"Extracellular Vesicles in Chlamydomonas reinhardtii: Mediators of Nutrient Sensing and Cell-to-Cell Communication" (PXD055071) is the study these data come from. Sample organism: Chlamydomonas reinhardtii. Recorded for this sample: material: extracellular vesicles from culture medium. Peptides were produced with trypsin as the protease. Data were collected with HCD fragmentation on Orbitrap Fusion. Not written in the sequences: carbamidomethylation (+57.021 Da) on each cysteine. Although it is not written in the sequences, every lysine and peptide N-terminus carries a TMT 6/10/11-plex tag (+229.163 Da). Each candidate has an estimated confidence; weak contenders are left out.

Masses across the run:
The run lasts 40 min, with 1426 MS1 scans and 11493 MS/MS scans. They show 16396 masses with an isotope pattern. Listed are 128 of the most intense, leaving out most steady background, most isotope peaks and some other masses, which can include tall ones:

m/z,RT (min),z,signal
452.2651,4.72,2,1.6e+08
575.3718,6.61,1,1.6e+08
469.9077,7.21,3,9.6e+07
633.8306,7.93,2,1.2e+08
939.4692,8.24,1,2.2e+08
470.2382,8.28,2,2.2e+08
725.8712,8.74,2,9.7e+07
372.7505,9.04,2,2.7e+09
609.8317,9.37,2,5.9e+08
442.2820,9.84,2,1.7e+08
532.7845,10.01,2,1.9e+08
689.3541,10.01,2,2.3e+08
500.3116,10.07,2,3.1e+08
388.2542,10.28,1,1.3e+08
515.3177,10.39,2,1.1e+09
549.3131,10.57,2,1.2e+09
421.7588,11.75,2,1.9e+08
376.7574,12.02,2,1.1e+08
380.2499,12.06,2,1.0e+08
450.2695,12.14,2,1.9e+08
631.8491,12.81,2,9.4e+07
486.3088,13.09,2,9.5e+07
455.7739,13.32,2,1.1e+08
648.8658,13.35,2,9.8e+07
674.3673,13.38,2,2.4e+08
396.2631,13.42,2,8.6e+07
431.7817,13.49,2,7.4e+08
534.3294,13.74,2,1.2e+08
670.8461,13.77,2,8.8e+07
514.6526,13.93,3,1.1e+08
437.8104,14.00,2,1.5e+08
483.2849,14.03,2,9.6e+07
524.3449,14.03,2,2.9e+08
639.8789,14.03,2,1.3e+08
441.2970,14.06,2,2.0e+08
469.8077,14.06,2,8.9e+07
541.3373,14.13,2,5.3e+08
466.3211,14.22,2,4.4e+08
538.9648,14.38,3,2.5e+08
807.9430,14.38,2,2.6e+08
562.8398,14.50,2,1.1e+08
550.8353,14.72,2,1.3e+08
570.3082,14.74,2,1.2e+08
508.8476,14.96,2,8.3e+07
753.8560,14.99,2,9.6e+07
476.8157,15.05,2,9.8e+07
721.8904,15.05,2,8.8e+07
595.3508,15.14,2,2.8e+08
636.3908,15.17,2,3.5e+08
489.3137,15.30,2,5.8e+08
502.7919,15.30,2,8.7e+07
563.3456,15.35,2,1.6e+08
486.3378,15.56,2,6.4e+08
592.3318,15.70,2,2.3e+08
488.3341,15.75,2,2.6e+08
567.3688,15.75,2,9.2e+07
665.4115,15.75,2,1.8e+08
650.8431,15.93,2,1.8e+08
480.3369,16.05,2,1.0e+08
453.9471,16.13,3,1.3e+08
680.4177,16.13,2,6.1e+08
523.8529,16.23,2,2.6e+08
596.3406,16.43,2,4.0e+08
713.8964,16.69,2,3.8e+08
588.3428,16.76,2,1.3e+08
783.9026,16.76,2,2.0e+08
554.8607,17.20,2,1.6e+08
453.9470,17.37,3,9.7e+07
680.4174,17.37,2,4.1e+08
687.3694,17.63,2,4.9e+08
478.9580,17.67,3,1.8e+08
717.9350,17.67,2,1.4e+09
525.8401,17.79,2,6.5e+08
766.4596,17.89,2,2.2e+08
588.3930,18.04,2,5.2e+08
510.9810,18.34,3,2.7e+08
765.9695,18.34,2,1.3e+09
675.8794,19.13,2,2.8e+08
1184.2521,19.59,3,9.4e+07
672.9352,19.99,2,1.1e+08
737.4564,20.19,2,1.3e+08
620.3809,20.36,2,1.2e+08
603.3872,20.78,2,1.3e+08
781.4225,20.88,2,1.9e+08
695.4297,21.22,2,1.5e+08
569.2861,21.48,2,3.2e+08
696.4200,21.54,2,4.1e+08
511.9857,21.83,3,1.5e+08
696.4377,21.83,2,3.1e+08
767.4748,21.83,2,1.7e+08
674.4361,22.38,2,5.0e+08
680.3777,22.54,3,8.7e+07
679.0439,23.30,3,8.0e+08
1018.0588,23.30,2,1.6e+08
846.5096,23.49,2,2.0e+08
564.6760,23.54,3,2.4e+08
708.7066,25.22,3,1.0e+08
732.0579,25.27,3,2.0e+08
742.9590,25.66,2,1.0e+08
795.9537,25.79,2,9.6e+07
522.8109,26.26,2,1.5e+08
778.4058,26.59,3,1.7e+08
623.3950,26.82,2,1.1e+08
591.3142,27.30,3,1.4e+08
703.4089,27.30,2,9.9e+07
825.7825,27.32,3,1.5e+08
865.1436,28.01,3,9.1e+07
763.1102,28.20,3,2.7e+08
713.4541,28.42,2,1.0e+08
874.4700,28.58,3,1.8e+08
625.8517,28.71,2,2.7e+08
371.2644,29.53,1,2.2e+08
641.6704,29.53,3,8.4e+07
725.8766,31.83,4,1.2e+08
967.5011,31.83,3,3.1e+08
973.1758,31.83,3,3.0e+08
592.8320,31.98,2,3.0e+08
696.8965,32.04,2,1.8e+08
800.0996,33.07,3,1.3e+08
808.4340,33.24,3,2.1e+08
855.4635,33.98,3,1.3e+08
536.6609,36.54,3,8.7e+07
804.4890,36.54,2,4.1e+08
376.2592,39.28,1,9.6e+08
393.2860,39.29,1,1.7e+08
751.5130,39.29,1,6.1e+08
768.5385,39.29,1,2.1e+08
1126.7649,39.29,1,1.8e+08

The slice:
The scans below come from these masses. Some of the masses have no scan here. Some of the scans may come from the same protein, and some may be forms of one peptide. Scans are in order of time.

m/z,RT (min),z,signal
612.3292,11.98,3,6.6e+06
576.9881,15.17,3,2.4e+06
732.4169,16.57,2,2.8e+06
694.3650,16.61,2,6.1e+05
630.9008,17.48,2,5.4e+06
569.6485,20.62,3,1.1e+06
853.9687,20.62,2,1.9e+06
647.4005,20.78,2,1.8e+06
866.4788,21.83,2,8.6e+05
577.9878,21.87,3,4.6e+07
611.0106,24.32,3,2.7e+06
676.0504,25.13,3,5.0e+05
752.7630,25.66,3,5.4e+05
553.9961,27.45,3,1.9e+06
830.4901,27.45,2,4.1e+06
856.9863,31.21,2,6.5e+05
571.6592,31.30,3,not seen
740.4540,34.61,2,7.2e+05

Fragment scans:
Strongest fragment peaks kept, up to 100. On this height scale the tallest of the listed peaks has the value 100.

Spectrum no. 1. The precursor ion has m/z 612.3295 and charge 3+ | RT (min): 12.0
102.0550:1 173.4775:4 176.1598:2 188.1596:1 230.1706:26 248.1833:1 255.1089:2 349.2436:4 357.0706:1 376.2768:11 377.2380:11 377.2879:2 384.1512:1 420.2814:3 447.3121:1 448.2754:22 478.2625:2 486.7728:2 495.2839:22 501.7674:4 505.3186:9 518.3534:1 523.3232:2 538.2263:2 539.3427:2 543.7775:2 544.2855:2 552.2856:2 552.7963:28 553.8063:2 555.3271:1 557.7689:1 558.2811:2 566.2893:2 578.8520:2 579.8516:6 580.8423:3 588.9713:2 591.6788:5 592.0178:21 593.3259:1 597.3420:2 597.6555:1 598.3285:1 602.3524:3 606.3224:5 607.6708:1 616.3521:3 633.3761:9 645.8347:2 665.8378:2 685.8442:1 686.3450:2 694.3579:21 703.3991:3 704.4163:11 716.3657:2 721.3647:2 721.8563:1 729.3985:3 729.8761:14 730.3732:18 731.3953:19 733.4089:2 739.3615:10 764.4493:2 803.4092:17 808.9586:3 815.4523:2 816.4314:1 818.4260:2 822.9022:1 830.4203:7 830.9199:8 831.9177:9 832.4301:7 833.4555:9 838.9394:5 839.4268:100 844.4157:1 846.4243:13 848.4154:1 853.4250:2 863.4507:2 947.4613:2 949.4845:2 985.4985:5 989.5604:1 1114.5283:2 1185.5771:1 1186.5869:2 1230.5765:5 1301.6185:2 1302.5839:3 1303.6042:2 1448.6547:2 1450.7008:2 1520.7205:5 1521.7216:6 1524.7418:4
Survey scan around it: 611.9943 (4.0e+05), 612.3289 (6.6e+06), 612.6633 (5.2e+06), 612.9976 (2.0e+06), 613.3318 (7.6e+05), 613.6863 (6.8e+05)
Peaks accounted for: y1 376.2768; y2 505.3186; y3 633.3761; y4 704.4163; y5 833.4555; y6 989.5604; y6(2+) 495.2839; y7(2+) 552.7963; y9(2+) 645.8347; y10(2+) 694.3579; y11(2+) 729.8761; b1 377.2380; b2 448.2754; b4 602.3524; b5 731.3953; b6 846.4243; b7(2+) 501.7674; b8(2+) 566.2893; b10(2+) 665.8378; y3-17 616.3521; y5-18 815.4523; y5-17 816.4314; y6-17(2+) 486.7728; y7-17(2+) 544.2855; y10-17(2+) 685.8442; y11-17(2+) 721.3647; b7-17 985.4985; b8-17 1114.5283; b8-17(2+) 557.7689; b9-17 1185.5771; a1 349.2436; a2 420.2814; a5 703.3991; a6 818.4260; p-18(3+) 606.3224; imm(E) 102.0550; whole tag 230.1706; y10-17(2+) isotope 686.3450; y11(2+) isotope 730.3732; b9-17 isotope 1186.5869
Suggested sequence: FAPGEDREAQEK - firm, 99%
From: Elongation factor 3 (CHLRE_04g222700v5, A8ISZ1)

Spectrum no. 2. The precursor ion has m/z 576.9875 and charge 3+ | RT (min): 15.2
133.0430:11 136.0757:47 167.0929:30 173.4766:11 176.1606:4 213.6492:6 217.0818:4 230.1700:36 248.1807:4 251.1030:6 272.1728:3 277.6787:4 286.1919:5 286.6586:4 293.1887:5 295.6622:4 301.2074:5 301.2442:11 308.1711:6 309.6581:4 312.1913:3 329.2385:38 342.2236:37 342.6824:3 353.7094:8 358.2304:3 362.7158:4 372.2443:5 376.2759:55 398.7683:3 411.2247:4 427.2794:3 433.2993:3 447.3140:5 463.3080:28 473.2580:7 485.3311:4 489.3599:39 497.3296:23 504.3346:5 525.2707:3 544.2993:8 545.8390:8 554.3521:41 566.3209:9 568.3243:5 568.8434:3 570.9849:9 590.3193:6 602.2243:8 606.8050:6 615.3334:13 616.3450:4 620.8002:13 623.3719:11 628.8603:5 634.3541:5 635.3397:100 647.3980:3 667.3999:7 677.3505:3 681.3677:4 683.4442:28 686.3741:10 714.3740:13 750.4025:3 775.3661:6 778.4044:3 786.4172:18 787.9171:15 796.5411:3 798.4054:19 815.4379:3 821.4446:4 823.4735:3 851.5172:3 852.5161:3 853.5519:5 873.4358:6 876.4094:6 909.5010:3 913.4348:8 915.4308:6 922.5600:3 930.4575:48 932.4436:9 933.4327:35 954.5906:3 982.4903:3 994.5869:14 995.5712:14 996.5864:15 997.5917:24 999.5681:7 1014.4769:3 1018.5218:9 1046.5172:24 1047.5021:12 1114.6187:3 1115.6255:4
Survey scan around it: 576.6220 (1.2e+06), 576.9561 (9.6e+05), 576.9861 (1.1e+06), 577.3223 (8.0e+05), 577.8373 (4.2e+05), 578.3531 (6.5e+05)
Peaks accounted for: none
Suggested sequence: unidentified

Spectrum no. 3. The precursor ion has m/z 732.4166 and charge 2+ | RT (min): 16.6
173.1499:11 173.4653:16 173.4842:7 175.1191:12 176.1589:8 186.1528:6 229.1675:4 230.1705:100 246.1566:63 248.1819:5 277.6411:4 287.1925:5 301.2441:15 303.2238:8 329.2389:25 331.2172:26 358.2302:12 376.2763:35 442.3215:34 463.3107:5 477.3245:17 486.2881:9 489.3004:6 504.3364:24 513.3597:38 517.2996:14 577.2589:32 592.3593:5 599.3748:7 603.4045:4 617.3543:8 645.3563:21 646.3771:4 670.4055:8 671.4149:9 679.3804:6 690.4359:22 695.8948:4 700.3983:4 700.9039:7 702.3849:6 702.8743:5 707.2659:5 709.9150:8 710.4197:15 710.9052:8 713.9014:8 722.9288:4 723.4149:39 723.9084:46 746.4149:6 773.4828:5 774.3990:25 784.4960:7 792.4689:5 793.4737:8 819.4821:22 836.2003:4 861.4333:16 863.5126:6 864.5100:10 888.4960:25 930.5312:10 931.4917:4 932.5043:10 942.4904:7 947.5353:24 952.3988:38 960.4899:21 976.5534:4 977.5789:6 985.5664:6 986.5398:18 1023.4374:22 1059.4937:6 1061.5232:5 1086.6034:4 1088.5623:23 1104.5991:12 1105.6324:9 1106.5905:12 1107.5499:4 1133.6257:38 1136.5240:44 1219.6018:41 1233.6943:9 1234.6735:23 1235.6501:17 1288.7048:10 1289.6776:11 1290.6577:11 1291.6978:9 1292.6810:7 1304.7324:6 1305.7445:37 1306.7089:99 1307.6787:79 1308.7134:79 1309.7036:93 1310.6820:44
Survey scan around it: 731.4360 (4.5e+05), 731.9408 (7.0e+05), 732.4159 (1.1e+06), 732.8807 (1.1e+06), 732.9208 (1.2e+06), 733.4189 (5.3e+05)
Peaks accounted for: y1 376.2763; y2 504.3364; y3 603.4045; y4 690.4359; y5 819.4821; y6 947.5353; y7 1133.6257; b1 331.2172; b2 517.2996; b3 645.3563; b4 774.3990; b5 861.4333; b6 960.4899; b7 1088.5623; b6-18 942.4904; a1 303.2238; a2 489.3004; a3 617.3543; a6 932.5043; p-18(2+) 723.4149; p-17(2+) 723.9084; whole tag 230.1705
Suggested sequence: TWQESVQK - firm, 99%
From: Carbamoyl phosphate synthase arginine-specific large chain, chloroplastic (CHLRE_08g358580v5, A0A2K3DGA4)
Likely interfering peptide: VLAPYDSEDAR [z=2] - y1 175.1191; y2 246.1566; b2 442.3215; b3 513.3597; y5 577.2589; b5 773.4828; y8 952.3988; y9 1023.4374; y10 1136.5240; b9 1219.6018

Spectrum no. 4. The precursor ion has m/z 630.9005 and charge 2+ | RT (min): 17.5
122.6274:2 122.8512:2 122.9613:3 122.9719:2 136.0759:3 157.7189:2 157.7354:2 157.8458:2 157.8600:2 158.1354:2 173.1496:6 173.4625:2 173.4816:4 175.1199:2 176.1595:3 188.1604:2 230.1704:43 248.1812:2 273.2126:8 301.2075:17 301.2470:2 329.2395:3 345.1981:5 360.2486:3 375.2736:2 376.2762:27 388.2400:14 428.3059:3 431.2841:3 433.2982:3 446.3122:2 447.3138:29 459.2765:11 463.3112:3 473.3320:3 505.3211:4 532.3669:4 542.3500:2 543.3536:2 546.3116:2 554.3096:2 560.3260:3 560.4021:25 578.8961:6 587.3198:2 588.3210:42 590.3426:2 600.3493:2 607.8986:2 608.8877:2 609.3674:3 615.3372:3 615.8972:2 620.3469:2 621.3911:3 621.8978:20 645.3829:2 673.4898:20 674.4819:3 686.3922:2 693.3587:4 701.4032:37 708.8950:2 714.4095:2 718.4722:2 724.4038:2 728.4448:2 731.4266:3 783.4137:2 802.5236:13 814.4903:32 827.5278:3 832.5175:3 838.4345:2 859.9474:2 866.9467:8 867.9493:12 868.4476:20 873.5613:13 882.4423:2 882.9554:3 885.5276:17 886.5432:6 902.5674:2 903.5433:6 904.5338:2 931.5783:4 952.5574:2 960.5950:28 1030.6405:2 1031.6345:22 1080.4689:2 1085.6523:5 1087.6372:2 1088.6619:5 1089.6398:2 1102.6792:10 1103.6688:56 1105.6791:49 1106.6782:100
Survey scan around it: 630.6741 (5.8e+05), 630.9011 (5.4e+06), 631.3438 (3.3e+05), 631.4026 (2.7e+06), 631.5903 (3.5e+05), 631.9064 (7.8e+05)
Peaks accounted for: y1 376.2762; y2 447.3138; y3 560.4021; y4 673.4898; y5 802.5236; y6 873.5613; y7 960.5950; b1 301.2075; b2 388.2400; b3 459.2765; b4 588.3210; b5 701.4032; b6 814.4903; b7 885.5276; a1 273.2126; a2 360.2486; a3 431.2841; a4 560.3260; p-18(2+) 621.8978; whole tag 230.1704
Suggested sequence: ASAEIIAK - firm, 99%
From: Elongation factor 3 (CHLRE_04g222700v5, A8ISZ1)

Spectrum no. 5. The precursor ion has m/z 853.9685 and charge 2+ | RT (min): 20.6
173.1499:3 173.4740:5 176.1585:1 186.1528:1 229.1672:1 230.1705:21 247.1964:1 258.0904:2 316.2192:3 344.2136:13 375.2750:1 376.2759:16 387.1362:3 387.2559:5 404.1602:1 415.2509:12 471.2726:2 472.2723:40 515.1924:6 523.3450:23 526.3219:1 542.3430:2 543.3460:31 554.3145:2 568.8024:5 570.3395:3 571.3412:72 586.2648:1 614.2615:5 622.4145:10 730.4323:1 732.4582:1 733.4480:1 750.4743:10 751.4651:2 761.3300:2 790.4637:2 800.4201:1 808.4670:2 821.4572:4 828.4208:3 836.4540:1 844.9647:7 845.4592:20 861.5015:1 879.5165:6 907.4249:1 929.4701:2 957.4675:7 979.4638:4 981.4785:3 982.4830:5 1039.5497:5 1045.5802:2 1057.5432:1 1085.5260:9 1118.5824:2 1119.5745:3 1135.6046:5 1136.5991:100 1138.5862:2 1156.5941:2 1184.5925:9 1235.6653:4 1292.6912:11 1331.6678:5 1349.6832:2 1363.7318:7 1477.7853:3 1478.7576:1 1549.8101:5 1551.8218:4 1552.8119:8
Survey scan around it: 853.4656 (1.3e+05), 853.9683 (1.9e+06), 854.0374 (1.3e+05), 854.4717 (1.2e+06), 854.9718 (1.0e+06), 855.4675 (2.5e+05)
Peaks accounted for: y1 376.2759; y2 523.3450; y3 622.4145; y4 750.4743; y5 879.5165; y6 1039.5497; y7 1136.5991; y7(2+) 568.8024; y8 1235.6653; y9 1292.6912; y10 1363.7318; b1 344.2136; b2 415.2509; b3 472.2723; b4 571.3412; b6 828.4208; b7 957.4675; b8 1085.5260; b9 1184.5925; b10 1331.6678; y4-18 732.4582; y4-17 733.4480; y5-18 861.5015; y7-18 1118.5824; y7-17 1119.5745; b4-17 554.3145; a1 316.2192; a2 387.2559; a4 543.3460; a7 929.4701; a9 1156.5941; p-18(2+) 844.9647; p-17(2+) 845.4592; int PC 258.0904; int PCE 387.1362; int PCEQ 515.1924; int PCEQV 614.2615; int PCEQVF 761.3300; whole tag 230.1705
Suggested sequence: NAGVPCEQVFK - firm, 99%
From: Carbamoyl phosphate synthase arginine-specific large chain, chloroplastic (CHLRE_08g358580v5, A0A2K3DGA4)

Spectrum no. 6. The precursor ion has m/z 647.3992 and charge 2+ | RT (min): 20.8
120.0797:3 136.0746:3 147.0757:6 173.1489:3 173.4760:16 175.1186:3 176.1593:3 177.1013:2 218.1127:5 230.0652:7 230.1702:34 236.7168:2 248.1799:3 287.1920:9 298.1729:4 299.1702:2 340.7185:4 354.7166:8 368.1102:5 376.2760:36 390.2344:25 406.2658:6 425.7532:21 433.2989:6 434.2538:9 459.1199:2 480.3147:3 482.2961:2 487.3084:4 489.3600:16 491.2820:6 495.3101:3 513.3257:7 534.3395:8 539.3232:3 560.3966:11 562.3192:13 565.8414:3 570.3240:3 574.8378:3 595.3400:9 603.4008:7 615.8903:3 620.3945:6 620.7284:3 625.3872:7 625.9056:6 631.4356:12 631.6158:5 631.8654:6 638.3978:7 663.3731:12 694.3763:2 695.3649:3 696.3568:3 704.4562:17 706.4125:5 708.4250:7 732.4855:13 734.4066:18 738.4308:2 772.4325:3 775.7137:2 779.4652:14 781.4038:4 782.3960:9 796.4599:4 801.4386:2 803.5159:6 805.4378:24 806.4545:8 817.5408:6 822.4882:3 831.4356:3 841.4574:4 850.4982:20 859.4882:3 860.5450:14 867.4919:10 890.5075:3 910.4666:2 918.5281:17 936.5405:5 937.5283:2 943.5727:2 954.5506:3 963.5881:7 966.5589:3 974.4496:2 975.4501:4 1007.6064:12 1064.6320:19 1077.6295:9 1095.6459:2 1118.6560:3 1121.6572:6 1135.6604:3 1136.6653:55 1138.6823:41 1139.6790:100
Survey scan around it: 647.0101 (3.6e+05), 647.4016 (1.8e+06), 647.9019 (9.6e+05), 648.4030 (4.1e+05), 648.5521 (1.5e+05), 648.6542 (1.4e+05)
Peaks accounted for: y1 376.2760; y2 489.3600; y3 560.3966; y4 631.4356; y5 732.4855; y6 803.5159; y7 860.5450; y8 1007.6064; b1 287.1920; b2 434.2538; b3 491.2820; b4 562.3192; b5 663.3731; b6 734.4066; b7 805.4378; b8 918.5281; y8-18(2+) 495.3101; a2 406.2658; a6 706.4125; p-18(2+) 638.3978; imm(F) 120.0797; whole tag 230.1702
Suggested sequence: GFGATAALK - firm, 99%
From: Elongation factor 3 (CHLRE_04g222700v5, A8ISZ1)

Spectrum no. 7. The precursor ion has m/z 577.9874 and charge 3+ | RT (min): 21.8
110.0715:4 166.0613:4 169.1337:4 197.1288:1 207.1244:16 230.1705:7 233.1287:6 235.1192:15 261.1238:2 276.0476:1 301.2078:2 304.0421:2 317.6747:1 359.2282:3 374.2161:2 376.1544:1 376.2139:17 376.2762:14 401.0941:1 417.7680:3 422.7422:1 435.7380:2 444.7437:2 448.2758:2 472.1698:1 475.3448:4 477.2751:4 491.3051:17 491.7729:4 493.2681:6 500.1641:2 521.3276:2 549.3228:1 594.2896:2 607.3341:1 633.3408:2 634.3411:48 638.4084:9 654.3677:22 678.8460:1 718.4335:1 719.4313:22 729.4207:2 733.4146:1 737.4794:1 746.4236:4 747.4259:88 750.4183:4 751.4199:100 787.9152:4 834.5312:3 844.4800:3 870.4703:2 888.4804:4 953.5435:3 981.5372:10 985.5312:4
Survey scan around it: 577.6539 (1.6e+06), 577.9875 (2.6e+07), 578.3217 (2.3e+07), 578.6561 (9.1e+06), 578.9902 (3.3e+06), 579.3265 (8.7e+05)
Peaks accounted for: y1 376.2762; y2 491.3051; y3 654.3677; y4 751.4199; y4(2+) 376.2139; y5 888.4804; y5(2+) 444.7437; y6 985.5312; y6(2+) 493.2681; b1 301.2078; b2 448.2758; b4 634.3411; b5 747.4259; b6 844.4800; b7 981.5372; b10(2+) 678.8460; y4-18 733.4146; y5-18 870.4703; y5-18(2+) 435.7380; b5-18 729.4207; a3 549.3228; a5 719.4313; a7 953.5435; int PH-28 207.1244; int PY-28 233.1287; int PH 235.1192; int PY 261.1238; int PYD 376.1544; imm(H) 110.0715; whole tag 230.1705
Suggested sequence: AFEGIPHPYDK - firm, 99%
From: 60S ribosomal protein L13a (CHLRE_12g532550v5, A0A2K3D4X3)

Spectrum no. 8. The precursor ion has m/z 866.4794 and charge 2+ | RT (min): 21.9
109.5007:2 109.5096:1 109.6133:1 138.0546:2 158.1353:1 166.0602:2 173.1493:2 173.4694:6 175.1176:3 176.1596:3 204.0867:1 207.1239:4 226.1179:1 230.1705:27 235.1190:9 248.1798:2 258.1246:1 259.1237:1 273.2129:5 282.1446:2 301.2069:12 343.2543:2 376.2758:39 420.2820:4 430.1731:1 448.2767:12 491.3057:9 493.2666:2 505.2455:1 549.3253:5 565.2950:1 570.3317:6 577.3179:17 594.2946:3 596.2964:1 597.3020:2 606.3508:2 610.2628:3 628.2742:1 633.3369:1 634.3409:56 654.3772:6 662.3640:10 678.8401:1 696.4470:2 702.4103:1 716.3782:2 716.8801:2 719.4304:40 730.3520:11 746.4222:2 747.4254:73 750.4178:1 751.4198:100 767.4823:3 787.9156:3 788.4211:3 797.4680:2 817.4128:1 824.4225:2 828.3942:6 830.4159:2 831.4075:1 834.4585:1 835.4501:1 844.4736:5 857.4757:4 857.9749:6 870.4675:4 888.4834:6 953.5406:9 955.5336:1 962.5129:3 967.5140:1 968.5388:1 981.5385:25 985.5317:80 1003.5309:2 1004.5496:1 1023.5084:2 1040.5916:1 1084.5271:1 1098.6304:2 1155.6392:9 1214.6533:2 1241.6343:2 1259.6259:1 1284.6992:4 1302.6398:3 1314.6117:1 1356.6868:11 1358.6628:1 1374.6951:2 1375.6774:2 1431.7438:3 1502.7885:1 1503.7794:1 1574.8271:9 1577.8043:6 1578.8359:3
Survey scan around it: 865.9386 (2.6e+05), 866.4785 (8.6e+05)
Same neutral mass as scan 7, at another charge and at about the same time. The peaks in common include scan 7's b10(2+), y1, y2, y3, y4, y5, y6 and y6(2+).
Peaks accounted for: y1 376.2758; y2 491.3057; y3 654.3772; y4 751.4198; y5 888.4834; y6 985.5317; y6(2+) 493.2666; y7 1098.6304; y8 1155.6392; y9 1284.6992; y10 1431.7438; y10(2+) 716.3782; b1 301.2069; b2 448.2767; b3 577.3179; b4 634.3409; b5 747.4254; b6 844.4736; b7 981.5385; b9 1241.6343; b10 1356.6868; b10(2+) 678.8401; y5-18 870.4675; y6-18 967.5140; a1 273.2129; a2 420.2820; a3 549.3253; a5 719.4304; a7 953.5406; p-18(2+) 857.4757; p-17(2+) 857.9749; int PH-28 207.1239; int PH 235.1190; int PHPYD 610.2628; whole tag 230.1705; y10(2+) isotope 716.8801
Suggested sequence: AFEGIPHPYDK - firm, 99%
From: 60S ribosomal protein L13a (CHLRE_12g532550v5, A0A2K3D4X3)

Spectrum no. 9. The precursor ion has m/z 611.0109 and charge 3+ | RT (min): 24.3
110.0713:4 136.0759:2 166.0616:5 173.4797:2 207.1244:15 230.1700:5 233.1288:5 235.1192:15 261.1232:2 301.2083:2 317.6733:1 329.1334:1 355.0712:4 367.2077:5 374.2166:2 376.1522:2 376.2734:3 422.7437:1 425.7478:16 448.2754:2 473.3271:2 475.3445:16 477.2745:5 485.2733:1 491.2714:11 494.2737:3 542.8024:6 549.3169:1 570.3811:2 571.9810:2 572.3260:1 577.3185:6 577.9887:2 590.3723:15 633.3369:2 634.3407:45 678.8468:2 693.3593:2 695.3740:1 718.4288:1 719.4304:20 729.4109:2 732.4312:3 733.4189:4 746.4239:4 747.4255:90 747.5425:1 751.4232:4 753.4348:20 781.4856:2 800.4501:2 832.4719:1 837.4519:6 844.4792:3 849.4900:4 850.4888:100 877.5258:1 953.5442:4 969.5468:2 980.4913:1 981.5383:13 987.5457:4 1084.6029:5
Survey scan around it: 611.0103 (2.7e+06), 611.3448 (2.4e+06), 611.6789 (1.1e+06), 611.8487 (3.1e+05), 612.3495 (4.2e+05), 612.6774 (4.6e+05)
Relative to scan 8, the neutral mass is about 99.07 Da heavier. Shared peaks include that scan's b1, b2, b3, b4, b5, b6, b7 and b10(2+). Moved by the same mass: scan 8's y1 to 475.3445 (y2 here), y2 to 590.3723 (y3 here), y3 to 753.4348 (y4 here), y4 to 850.4888 (y5 here), y5 to 987.5457 (y6 here).
Peaks accounted for: y2 475.3445; y3 590.3723; y4 753.4348; y5 850.4888; y5(2+) 425.7478; y6 987.5457; y6(2+) 494.2737; y7 1084.6029; y7(2+) 542.8024; b1 301.2083; b2 448.2754; b3 577.3185; b4 634.3407; b5 747.4255; b6 844.4792; b7 981.5383; b7(2+) 491.2714; b10(2+) 678.8468; y5-18 832.4719; y6-18 969.5468; y6-18(2+) 485.2733; b5-18 729.4109; a5 719.4304; a7 953.5442; int PH-28 207.1244; int PY-28 233.1288; int PH 235.1192; int PY 261.1232; int PYD 376.1522; imm(H) 110.0713; imm(Y) 136.0759; whole tag 230.1700
Suggested sequence: AFEGIPHPYDKV - firm, 99%
From: 60S ribosomal protein L13a (CHLRE_12g532550v5, A0A2K3D4X3)

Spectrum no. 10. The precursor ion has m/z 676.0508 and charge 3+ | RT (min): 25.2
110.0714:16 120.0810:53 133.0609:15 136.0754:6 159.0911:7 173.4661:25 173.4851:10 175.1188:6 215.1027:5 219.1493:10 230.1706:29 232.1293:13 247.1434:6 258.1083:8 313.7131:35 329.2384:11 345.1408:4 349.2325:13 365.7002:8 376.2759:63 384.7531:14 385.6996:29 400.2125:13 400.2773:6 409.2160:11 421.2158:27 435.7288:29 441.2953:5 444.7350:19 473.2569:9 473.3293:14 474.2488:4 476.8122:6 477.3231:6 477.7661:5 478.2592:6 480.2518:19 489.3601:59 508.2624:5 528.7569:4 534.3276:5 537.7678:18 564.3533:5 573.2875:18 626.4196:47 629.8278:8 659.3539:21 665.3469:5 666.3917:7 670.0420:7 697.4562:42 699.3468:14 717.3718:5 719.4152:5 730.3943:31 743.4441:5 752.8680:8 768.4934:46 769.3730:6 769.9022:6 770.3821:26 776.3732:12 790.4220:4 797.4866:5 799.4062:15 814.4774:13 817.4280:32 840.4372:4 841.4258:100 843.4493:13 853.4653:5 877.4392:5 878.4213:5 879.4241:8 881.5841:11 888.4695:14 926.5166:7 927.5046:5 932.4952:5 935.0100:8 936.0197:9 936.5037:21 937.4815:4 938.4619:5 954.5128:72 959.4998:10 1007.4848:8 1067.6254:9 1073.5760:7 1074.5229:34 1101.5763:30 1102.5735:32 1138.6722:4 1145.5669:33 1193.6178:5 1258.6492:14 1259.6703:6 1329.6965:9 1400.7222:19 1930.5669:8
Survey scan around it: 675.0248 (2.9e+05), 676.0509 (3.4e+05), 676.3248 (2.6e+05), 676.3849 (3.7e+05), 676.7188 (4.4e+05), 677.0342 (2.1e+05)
Peaks accounted for: y1 376.2759; y2 489.3601; y3 626.4196; y3(2+) 313.7131; y4 697.4562; y4(2+) 349.2325; y5 768.4934; y5(2+) 384.7531; y6 881.5841; y6(2+) 441.2953; y7(2+) 476.8122; y8(2+) 534.3276; y9 1138.6722; b1 329.2384; b2 400.2773; b5 659.3539; b6 730.3943; b7 817.4280; b8 888.4695; b9 959.4998; b10 1074.5229; b11 1145.5669; b12 1258.6492; b13 1329.6965; b14 1400.7222; b7-18 799.4062; p-18(3+) 670.0420; int AAD 258.1083; int DASA 345.1408; imm(H) 110.0714; whole tag 230.1706
Suggested sequence: VASGDASAADALAAHLK - firm, 99%
From: Elongation factor 3 (CHLRE_04g222700v5, A8ISZ1)

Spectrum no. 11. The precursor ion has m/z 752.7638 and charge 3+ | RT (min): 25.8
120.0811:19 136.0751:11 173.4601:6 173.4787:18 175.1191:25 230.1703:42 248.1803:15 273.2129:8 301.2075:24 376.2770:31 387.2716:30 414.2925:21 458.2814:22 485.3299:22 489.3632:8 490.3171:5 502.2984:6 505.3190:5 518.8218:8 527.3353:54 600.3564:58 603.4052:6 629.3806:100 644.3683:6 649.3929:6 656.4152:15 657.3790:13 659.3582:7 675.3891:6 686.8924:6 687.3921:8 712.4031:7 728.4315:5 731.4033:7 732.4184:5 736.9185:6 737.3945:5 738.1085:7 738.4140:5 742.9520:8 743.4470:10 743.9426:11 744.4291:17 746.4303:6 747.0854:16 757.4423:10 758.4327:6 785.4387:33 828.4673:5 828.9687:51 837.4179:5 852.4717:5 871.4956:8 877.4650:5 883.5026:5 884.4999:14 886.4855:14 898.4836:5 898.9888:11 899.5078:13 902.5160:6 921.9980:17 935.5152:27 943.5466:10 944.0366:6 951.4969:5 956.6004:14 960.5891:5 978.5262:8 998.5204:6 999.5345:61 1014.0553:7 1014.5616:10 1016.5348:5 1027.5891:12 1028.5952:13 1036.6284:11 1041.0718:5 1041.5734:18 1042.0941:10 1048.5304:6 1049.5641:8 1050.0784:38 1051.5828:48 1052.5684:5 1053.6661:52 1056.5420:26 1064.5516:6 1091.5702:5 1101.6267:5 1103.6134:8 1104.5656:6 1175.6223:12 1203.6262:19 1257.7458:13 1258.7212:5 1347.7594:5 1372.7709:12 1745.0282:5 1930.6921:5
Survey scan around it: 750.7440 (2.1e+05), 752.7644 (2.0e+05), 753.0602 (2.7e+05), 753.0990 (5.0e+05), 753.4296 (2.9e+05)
Peaks accounted for: y1 175.1191; y3 387.2716; y4 502.2984; y6 956.6004; y7 1053.6661; y7(2+) 527.3353; y9 1257.7458; y9(2+) 629.3806; y10 1372.7709; y10(2+) 686.8924; y13(2+) 828.9687; y14(2+) 886.4855; y15(2+) 921.9980; y16(2+) 978.5262; b1 301.2075; b2 414.2925; b3 485.3299; b4 600.3564; b5 657.3790; b6 785.4387; b7 884.4999; b8 999.5345; b9 1056.5420; b10 1203.6262; b14(2+) 935.5152; b16(2+) 1041.5734; y7-17 1036.6284; y7-17(2+) 518.8218; y14-18(2+) 877.4650; a1 273.2129; a6 757.4423; a10 1175.6223; p-17(3+) 747.0854; imm(F) 120.0811; whole tag 230.1703; y10(2+) isotope 687.3921
Suggested sequence: AIAN(deam)GQVDGFPPKDVLR - firm, 99%
From: Elongation factor 3 (CHLRE_04g222700v5, A8ISZ1)

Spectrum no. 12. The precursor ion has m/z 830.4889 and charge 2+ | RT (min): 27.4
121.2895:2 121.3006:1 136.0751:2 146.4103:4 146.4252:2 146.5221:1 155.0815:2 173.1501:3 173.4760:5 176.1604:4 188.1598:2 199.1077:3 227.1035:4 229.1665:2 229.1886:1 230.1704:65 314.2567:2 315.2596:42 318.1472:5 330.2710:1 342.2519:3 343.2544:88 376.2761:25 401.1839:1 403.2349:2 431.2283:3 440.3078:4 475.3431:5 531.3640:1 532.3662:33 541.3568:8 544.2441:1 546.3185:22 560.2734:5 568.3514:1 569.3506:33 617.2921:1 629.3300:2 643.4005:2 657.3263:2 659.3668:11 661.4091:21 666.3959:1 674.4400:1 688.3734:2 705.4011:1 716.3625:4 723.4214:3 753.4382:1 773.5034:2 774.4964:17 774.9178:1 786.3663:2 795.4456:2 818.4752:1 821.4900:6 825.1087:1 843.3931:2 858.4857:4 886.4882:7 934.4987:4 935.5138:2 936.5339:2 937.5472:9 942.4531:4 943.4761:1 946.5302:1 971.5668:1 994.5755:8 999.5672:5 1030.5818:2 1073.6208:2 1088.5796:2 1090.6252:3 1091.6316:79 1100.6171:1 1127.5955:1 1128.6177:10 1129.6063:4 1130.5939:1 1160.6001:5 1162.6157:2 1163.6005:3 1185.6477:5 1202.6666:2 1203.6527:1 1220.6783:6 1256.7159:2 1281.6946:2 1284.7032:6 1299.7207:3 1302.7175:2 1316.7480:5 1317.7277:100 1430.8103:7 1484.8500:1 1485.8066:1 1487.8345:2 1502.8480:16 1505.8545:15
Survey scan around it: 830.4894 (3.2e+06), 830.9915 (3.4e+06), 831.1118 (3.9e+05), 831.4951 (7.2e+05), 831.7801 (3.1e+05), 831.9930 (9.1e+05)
Peaks accounted for: y1 376.2761; y2 475.3431; y3 532.3662; y4 661.4091; y5 774.4964; y7 994.5755; y8 1091.6316; y8(2+) 546.3185; y9 1220.6783; y10 1317.7277; y10(2+) 659.3668; b1 343.2544; b2 440.3078; b3 569.3506; b5 723.4214; b6 886.4882; b7 999.5672; b8 1128.6177; b10 1284.7032; y4-18 643.4005; y8-18 1073.6208; y9-18 1202.6666; y9-17 1203.6527; y10-18 1299.7207; a1 315.2596; a3 541.3568; a8 1100.6171; a10 1256.7159; p-18(2+) 821.4900; int PG 155.0815; int PE-28 199.1077; int PE 227.1035; int PGY 318.1472; int PGYL 431.2283; int PEPGY 544.2441; int PGYLE 560.2734; int PGYLEG 617.2921; int PEPGYL 657.3263; imm(Y) 136.0751; whole tag 230.1704
Suggested sequence: LPEPGYLEGVK - firm, 99%
From: Elongation factor 3 (CHLRE_04g222700v5, A8ISZ1)

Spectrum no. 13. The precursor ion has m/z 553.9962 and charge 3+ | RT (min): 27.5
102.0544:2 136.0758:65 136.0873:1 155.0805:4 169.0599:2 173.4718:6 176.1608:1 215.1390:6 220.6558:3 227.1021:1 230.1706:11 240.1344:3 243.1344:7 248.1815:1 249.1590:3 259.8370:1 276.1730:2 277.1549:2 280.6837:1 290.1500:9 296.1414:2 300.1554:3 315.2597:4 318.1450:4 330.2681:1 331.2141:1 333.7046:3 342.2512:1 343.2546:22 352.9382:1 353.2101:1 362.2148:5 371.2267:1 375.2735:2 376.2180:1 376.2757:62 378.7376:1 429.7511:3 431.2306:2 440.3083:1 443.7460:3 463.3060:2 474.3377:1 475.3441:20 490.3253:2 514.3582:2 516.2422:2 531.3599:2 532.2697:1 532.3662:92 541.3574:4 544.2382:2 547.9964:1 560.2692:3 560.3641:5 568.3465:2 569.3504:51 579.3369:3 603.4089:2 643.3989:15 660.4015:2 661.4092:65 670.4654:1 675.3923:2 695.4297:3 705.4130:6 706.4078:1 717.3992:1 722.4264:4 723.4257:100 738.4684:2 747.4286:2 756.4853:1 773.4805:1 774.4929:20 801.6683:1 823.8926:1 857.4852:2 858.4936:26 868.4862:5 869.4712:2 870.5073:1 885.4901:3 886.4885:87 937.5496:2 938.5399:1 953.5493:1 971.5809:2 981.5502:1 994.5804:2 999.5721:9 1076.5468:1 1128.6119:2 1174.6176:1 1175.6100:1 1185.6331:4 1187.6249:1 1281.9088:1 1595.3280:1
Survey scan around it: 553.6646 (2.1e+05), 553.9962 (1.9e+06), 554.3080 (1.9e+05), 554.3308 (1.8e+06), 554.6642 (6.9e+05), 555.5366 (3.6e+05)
Same neutral mass as scan 12, in a different charge state and at about the same time. Recurring here: that scan's b7, b8, y1, y2, y3, y4, y5 and y7.
Peaks accounted for: y1 376.2757; y2 475.3441; y3 532.3662; y4 661.4092; y5 774.4929; y6 937.5496; y7 994.5804; b1 343.2546; b2 440.3083; b3 569.3504; b5 723.4257; b6 886.4885; b7 999.5721; b8 1128.6119; b9 1185.6331; y3-18 514.3582; y4-18 643.3989; y5-18 756.4853; b5-18 705.4130; a1 315.2597; a3 541.3574; a5 695.4297; a6 858.4936; a7 971.5809; p-18(3+) 547.9964; int PG 155.0805; int LE-28 215.1390; int PE 227.1021; int LE 243.1344; int YL-28 249.1590; int YL 277.1549; int LEG 300.1554; int PGY 318.1450; int PGYL 431.2306; int PEPGY 544.2382; int PGYLE 560.2692; imm(E) 102.0544; imm(Y) 136.0758; whole tag 230.1706
Suggested sequence: LPEPGYLEGVK - firm, 99%
From: Elongation factor 3 (CHLRE_04g222700v5, A8ISZ1)

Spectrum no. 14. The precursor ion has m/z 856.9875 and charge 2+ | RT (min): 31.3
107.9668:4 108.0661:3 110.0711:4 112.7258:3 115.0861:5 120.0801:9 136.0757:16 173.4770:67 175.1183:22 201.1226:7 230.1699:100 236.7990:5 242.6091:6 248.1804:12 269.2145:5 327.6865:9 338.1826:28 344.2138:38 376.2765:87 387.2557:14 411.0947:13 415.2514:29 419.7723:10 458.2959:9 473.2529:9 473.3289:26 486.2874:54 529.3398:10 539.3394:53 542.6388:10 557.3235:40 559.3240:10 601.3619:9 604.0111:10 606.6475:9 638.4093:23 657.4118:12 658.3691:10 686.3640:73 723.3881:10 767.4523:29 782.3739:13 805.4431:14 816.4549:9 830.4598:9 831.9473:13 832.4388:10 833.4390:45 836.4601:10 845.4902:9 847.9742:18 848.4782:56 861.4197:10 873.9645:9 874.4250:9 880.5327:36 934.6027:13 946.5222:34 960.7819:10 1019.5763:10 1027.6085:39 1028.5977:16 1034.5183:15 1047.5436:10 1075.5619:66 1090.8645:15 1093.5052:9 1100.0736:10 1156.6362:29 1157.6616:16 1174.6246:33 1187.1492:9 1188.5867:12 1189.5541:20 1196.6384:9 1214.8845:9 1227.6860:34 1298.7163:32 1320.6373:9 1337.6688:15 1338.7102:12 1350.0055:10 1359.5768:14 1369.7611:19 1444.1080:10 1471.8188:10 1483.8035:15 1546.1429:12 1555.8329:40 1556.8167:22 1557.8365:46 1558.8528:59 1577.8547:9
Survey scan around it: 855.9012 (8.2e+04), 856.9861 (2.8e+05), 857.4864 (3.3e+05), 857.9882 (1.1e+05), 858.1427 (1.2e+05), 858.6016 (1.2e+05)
Peaks accounted for: y1 376.2765; y2 539.3394; y3 638.4093; y4 767.4523; y5 880.5327; y6 1027.6085; y7 1156.6362; y8 1227.6860; y9 1298.7163; y10 1369.7611; b1 344.2138; b2 415.2514; b3 486.2874; b4 557.3235; b5 686.3640; b6 833.4390; b7 946.5222; b8 1075.5619; b9 1174.6246; a2 387.2557; a3 458.2959; a5 658.3691; a6 805.4431; p-18(2+) 847.9742; p-17(2+) 848.4782; imm(F) 120.0801; imm(Y) 136.0757; whole tag 230.1699
Suggested sequence: NAAAEFLEVYK - firm, 99%
From: Nucleoside diphosphate kinase (CHLRE_12g558700v5, A8JGW5)

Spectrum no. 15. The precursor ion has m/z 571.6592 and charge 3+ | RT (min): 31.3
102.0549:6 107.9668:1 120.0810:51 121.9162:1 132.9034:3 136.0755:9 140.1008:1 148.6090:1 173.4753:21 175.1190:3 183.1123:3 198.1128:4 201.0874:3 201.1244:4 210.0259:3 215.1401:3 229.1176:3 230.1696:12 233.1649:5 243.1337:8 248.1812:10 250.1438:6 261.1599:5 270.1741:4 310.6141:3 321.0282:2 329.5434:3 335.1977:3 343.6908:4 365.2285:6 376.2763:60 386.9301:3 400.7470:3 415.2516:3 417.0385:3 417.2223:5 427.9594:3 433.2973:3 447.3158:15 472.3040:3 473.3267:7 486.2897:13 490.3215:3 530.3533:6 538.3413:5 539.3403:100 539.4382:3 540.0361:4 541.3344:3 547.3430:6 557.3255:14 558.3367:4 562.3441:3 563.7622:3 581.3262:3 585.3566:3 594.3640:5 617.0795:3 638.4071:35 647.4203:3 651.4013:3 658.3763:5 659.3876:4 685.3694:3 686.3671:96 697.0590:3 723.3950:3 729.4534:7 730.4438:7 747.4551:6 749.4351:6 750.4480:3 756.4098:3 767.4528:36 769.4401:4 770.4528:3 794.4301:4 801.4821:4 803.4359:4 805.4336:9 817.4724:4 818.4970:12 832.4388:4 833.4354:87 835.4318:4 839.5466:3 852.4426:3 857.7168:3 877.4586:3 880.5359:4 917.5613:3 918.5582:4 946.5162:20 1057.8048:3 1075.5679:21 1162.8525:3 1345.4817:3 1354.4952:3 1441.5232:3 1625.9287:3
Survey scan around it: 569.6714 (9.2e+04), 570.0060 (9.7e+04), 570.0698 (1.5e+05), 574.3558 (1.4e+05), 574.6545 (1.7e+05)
Same neutral mass as scan 14, in a different charge state and at about the same time. The peaks in common include that scan's b6, b7, b8, y1, y2, y3, y4 and y5.
Peaks accounted for: y1 376.2763; y2 539.3403; y2(2+) 270.1741; y3 638.4071; y4 767.4528; y5 880.5359; b2 415.2516; b3 486.2897; b4 557.3255; b5 686.3671; b6 833.4354; b7 946.5162; b8 1075.5679; y4-18 749.4351; a5 658.3763; int AE 201.0874; int EV-28 201.1244; int LE-28 215.1401; int EV 229.1176; int FL-28 233.1649; int LE 243.1337; int FL 261.1599; imm(E) 102.0549; imm(F) 120.0810; imm(Y) 136.0755; whole tag 230.1696
Suggested sequence: NAAAEFLEVYK - firm, 99%
From: Nucleoside diphosphate kinase (CHLRE_12g558700v5, A8JGW5)

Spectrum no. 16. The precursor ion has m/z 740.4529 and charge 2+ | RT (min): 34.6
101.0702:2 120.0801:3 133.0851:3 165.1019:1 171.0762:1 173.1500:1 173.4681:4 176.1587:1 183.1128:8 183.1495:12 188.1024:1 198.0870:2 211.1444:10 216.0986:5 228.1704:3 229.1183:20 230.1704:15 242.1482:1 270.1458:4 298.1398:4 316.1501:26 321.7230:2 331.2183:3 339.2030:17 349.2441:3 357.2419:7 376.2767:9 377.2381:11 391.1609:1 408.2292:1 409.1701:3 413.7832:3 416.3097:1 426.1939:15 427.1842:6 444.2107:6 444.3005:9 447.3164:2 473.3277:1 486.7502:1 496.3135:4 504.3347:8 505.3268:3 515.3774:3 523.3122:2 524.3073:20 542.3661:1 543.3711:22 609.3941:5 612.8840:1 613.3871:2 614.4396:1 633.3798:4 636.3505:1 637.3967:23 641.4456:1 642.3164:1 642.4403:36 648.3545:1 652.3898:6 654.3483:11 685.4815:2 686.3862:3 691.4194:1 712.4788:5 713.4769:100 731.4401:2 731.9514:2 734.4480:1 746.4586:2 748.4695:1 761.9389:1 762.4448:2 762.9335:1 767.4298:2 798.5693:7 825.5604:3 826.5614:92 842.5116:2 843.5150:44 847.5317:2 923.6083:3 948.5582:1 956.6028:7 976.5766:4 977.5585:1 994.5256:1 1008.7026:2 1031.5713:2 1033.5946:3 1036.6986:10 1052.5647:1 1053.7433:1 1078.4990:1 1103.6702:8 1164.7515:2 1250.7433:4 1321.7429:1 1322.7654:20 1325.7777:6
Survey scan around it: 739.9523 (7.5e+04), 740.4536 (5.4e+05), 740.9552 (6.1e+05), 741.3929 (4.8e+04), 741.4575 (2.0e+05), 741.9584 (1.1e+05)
Peaks accounted for: y1 376.2767; y2 447.3164; y3 504.3347; y4 633.3798; y5 746.4586; y6 843.5150; y7 956.6028; y8 1103.6702; b1 377.2381; b2 524.3073; b3 637.3967; b4 734.4480; b5 847.5317; b6 976.5766; b7 1033.5946; a1 349.2441; a2 496.3135; a3 609.3941; p-18(2+) 731.4401; p-17(2+) 731.9514; imm(F) 120.0801; whole tag 230.1704
Suggested sequence: FFLPLEGAK - firm, 99%
From: Nucleosome assembly protein (CHLRE_02g095082v5, A0A2K3E1Q3)

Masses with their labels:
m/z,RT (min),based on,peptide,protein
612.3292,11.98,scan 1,FAPGEDREAQEK,Elongation factor 3 (A8ISZ1)
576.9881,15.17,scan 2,unlabelled,-
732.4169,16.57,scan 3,TWQESVQK,"Carbamoyl phosphate synthase arginine-specific large chain, chloroplastic (A0A2K3DGA4)"
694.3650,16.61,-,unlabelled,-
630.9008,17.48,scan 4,ASAEIIAK,Elongation factor 3 (A8ISZ1)
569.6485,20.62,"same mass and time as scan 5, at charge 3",NAGVPCEQVFK,"Carbamoyl phosphate synthase arginine-specific large chain, chloroplastic (A0A2K3DGA4)"
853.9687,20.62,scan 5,NAGVPCEQVFK,"Carbamoyl phosphate synthase arginine-specific large chain, chloroplastic (A0A2K3DGA4)"
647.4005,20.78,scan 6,GFGATAALK,Elongation factor 3 (A8ISZ1)
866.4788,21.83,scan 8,AFEGIPHPYDK,60S ribosomal protein L13a (A0A2K3D4X3)
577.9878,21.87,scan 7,AFEGIPHPYDK,60S ribosomal protein L13a (A0A2K3D4X3)
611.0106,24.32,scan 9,AFEGIPHPYDKV,60S ribosomal protein L13a (A0A2K3D4X3)
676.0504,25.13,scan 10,VASGDASAADALAAHLK,Elongation factor 3 (A8ISZ1)
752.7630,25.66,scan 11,AIAN(deam)GQVDGFPPKDVLR,Elongation factor 3 (A8ISZ1)
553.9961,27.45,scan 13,LPEPGYLEGVK,Elongation factor 3 (A8ISZ1)
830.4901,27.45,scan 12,LPEPGYLEGVK,Elongation factor 3 (A8ISZ1)
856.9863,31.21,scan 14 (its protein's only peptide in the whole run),NAAAEFLEVYK,Nucleoside diphosphate kinase (A8JGW5) (rests on one peptide)
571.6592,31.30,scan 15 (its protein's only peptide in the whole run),NAAAEFLEVYK,Nucleoside diphosphate kinase (A8JGW5) (rests on one peptide)
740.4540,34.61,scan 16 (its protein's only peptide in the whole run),FFLPLEGAK,Nucleosome assembly protein (A0A2K3E1Q3) (rests on one peptide)

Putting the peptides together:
- Scans 1, 4, 6, 10, 11, 12 and 13: 6 peptides of Elongation factor 3 (CHLRE_04g222700v5, A8ISZ1). These scans cover residues 28-52, 58-66, 489-505, 671-681 and 781-792 of its 1053 residues.
- Scans 3 and 5: 2 peptides of Carbamoyl phosphate synthase arginine-specific large chain, chloroplastic (CHLRE_08g358580v5, A0A2K3DGA4). These scans cover residues 470-477 and 1075-1085 of its 1177 residues.
- Scans 7, 8 and 9: 2 peptides of 60S ribosomal protein L13a (CHLRE_12g532550v5, A0A2K3D4X3). These scans cover residues 90-101 of its 173 residues.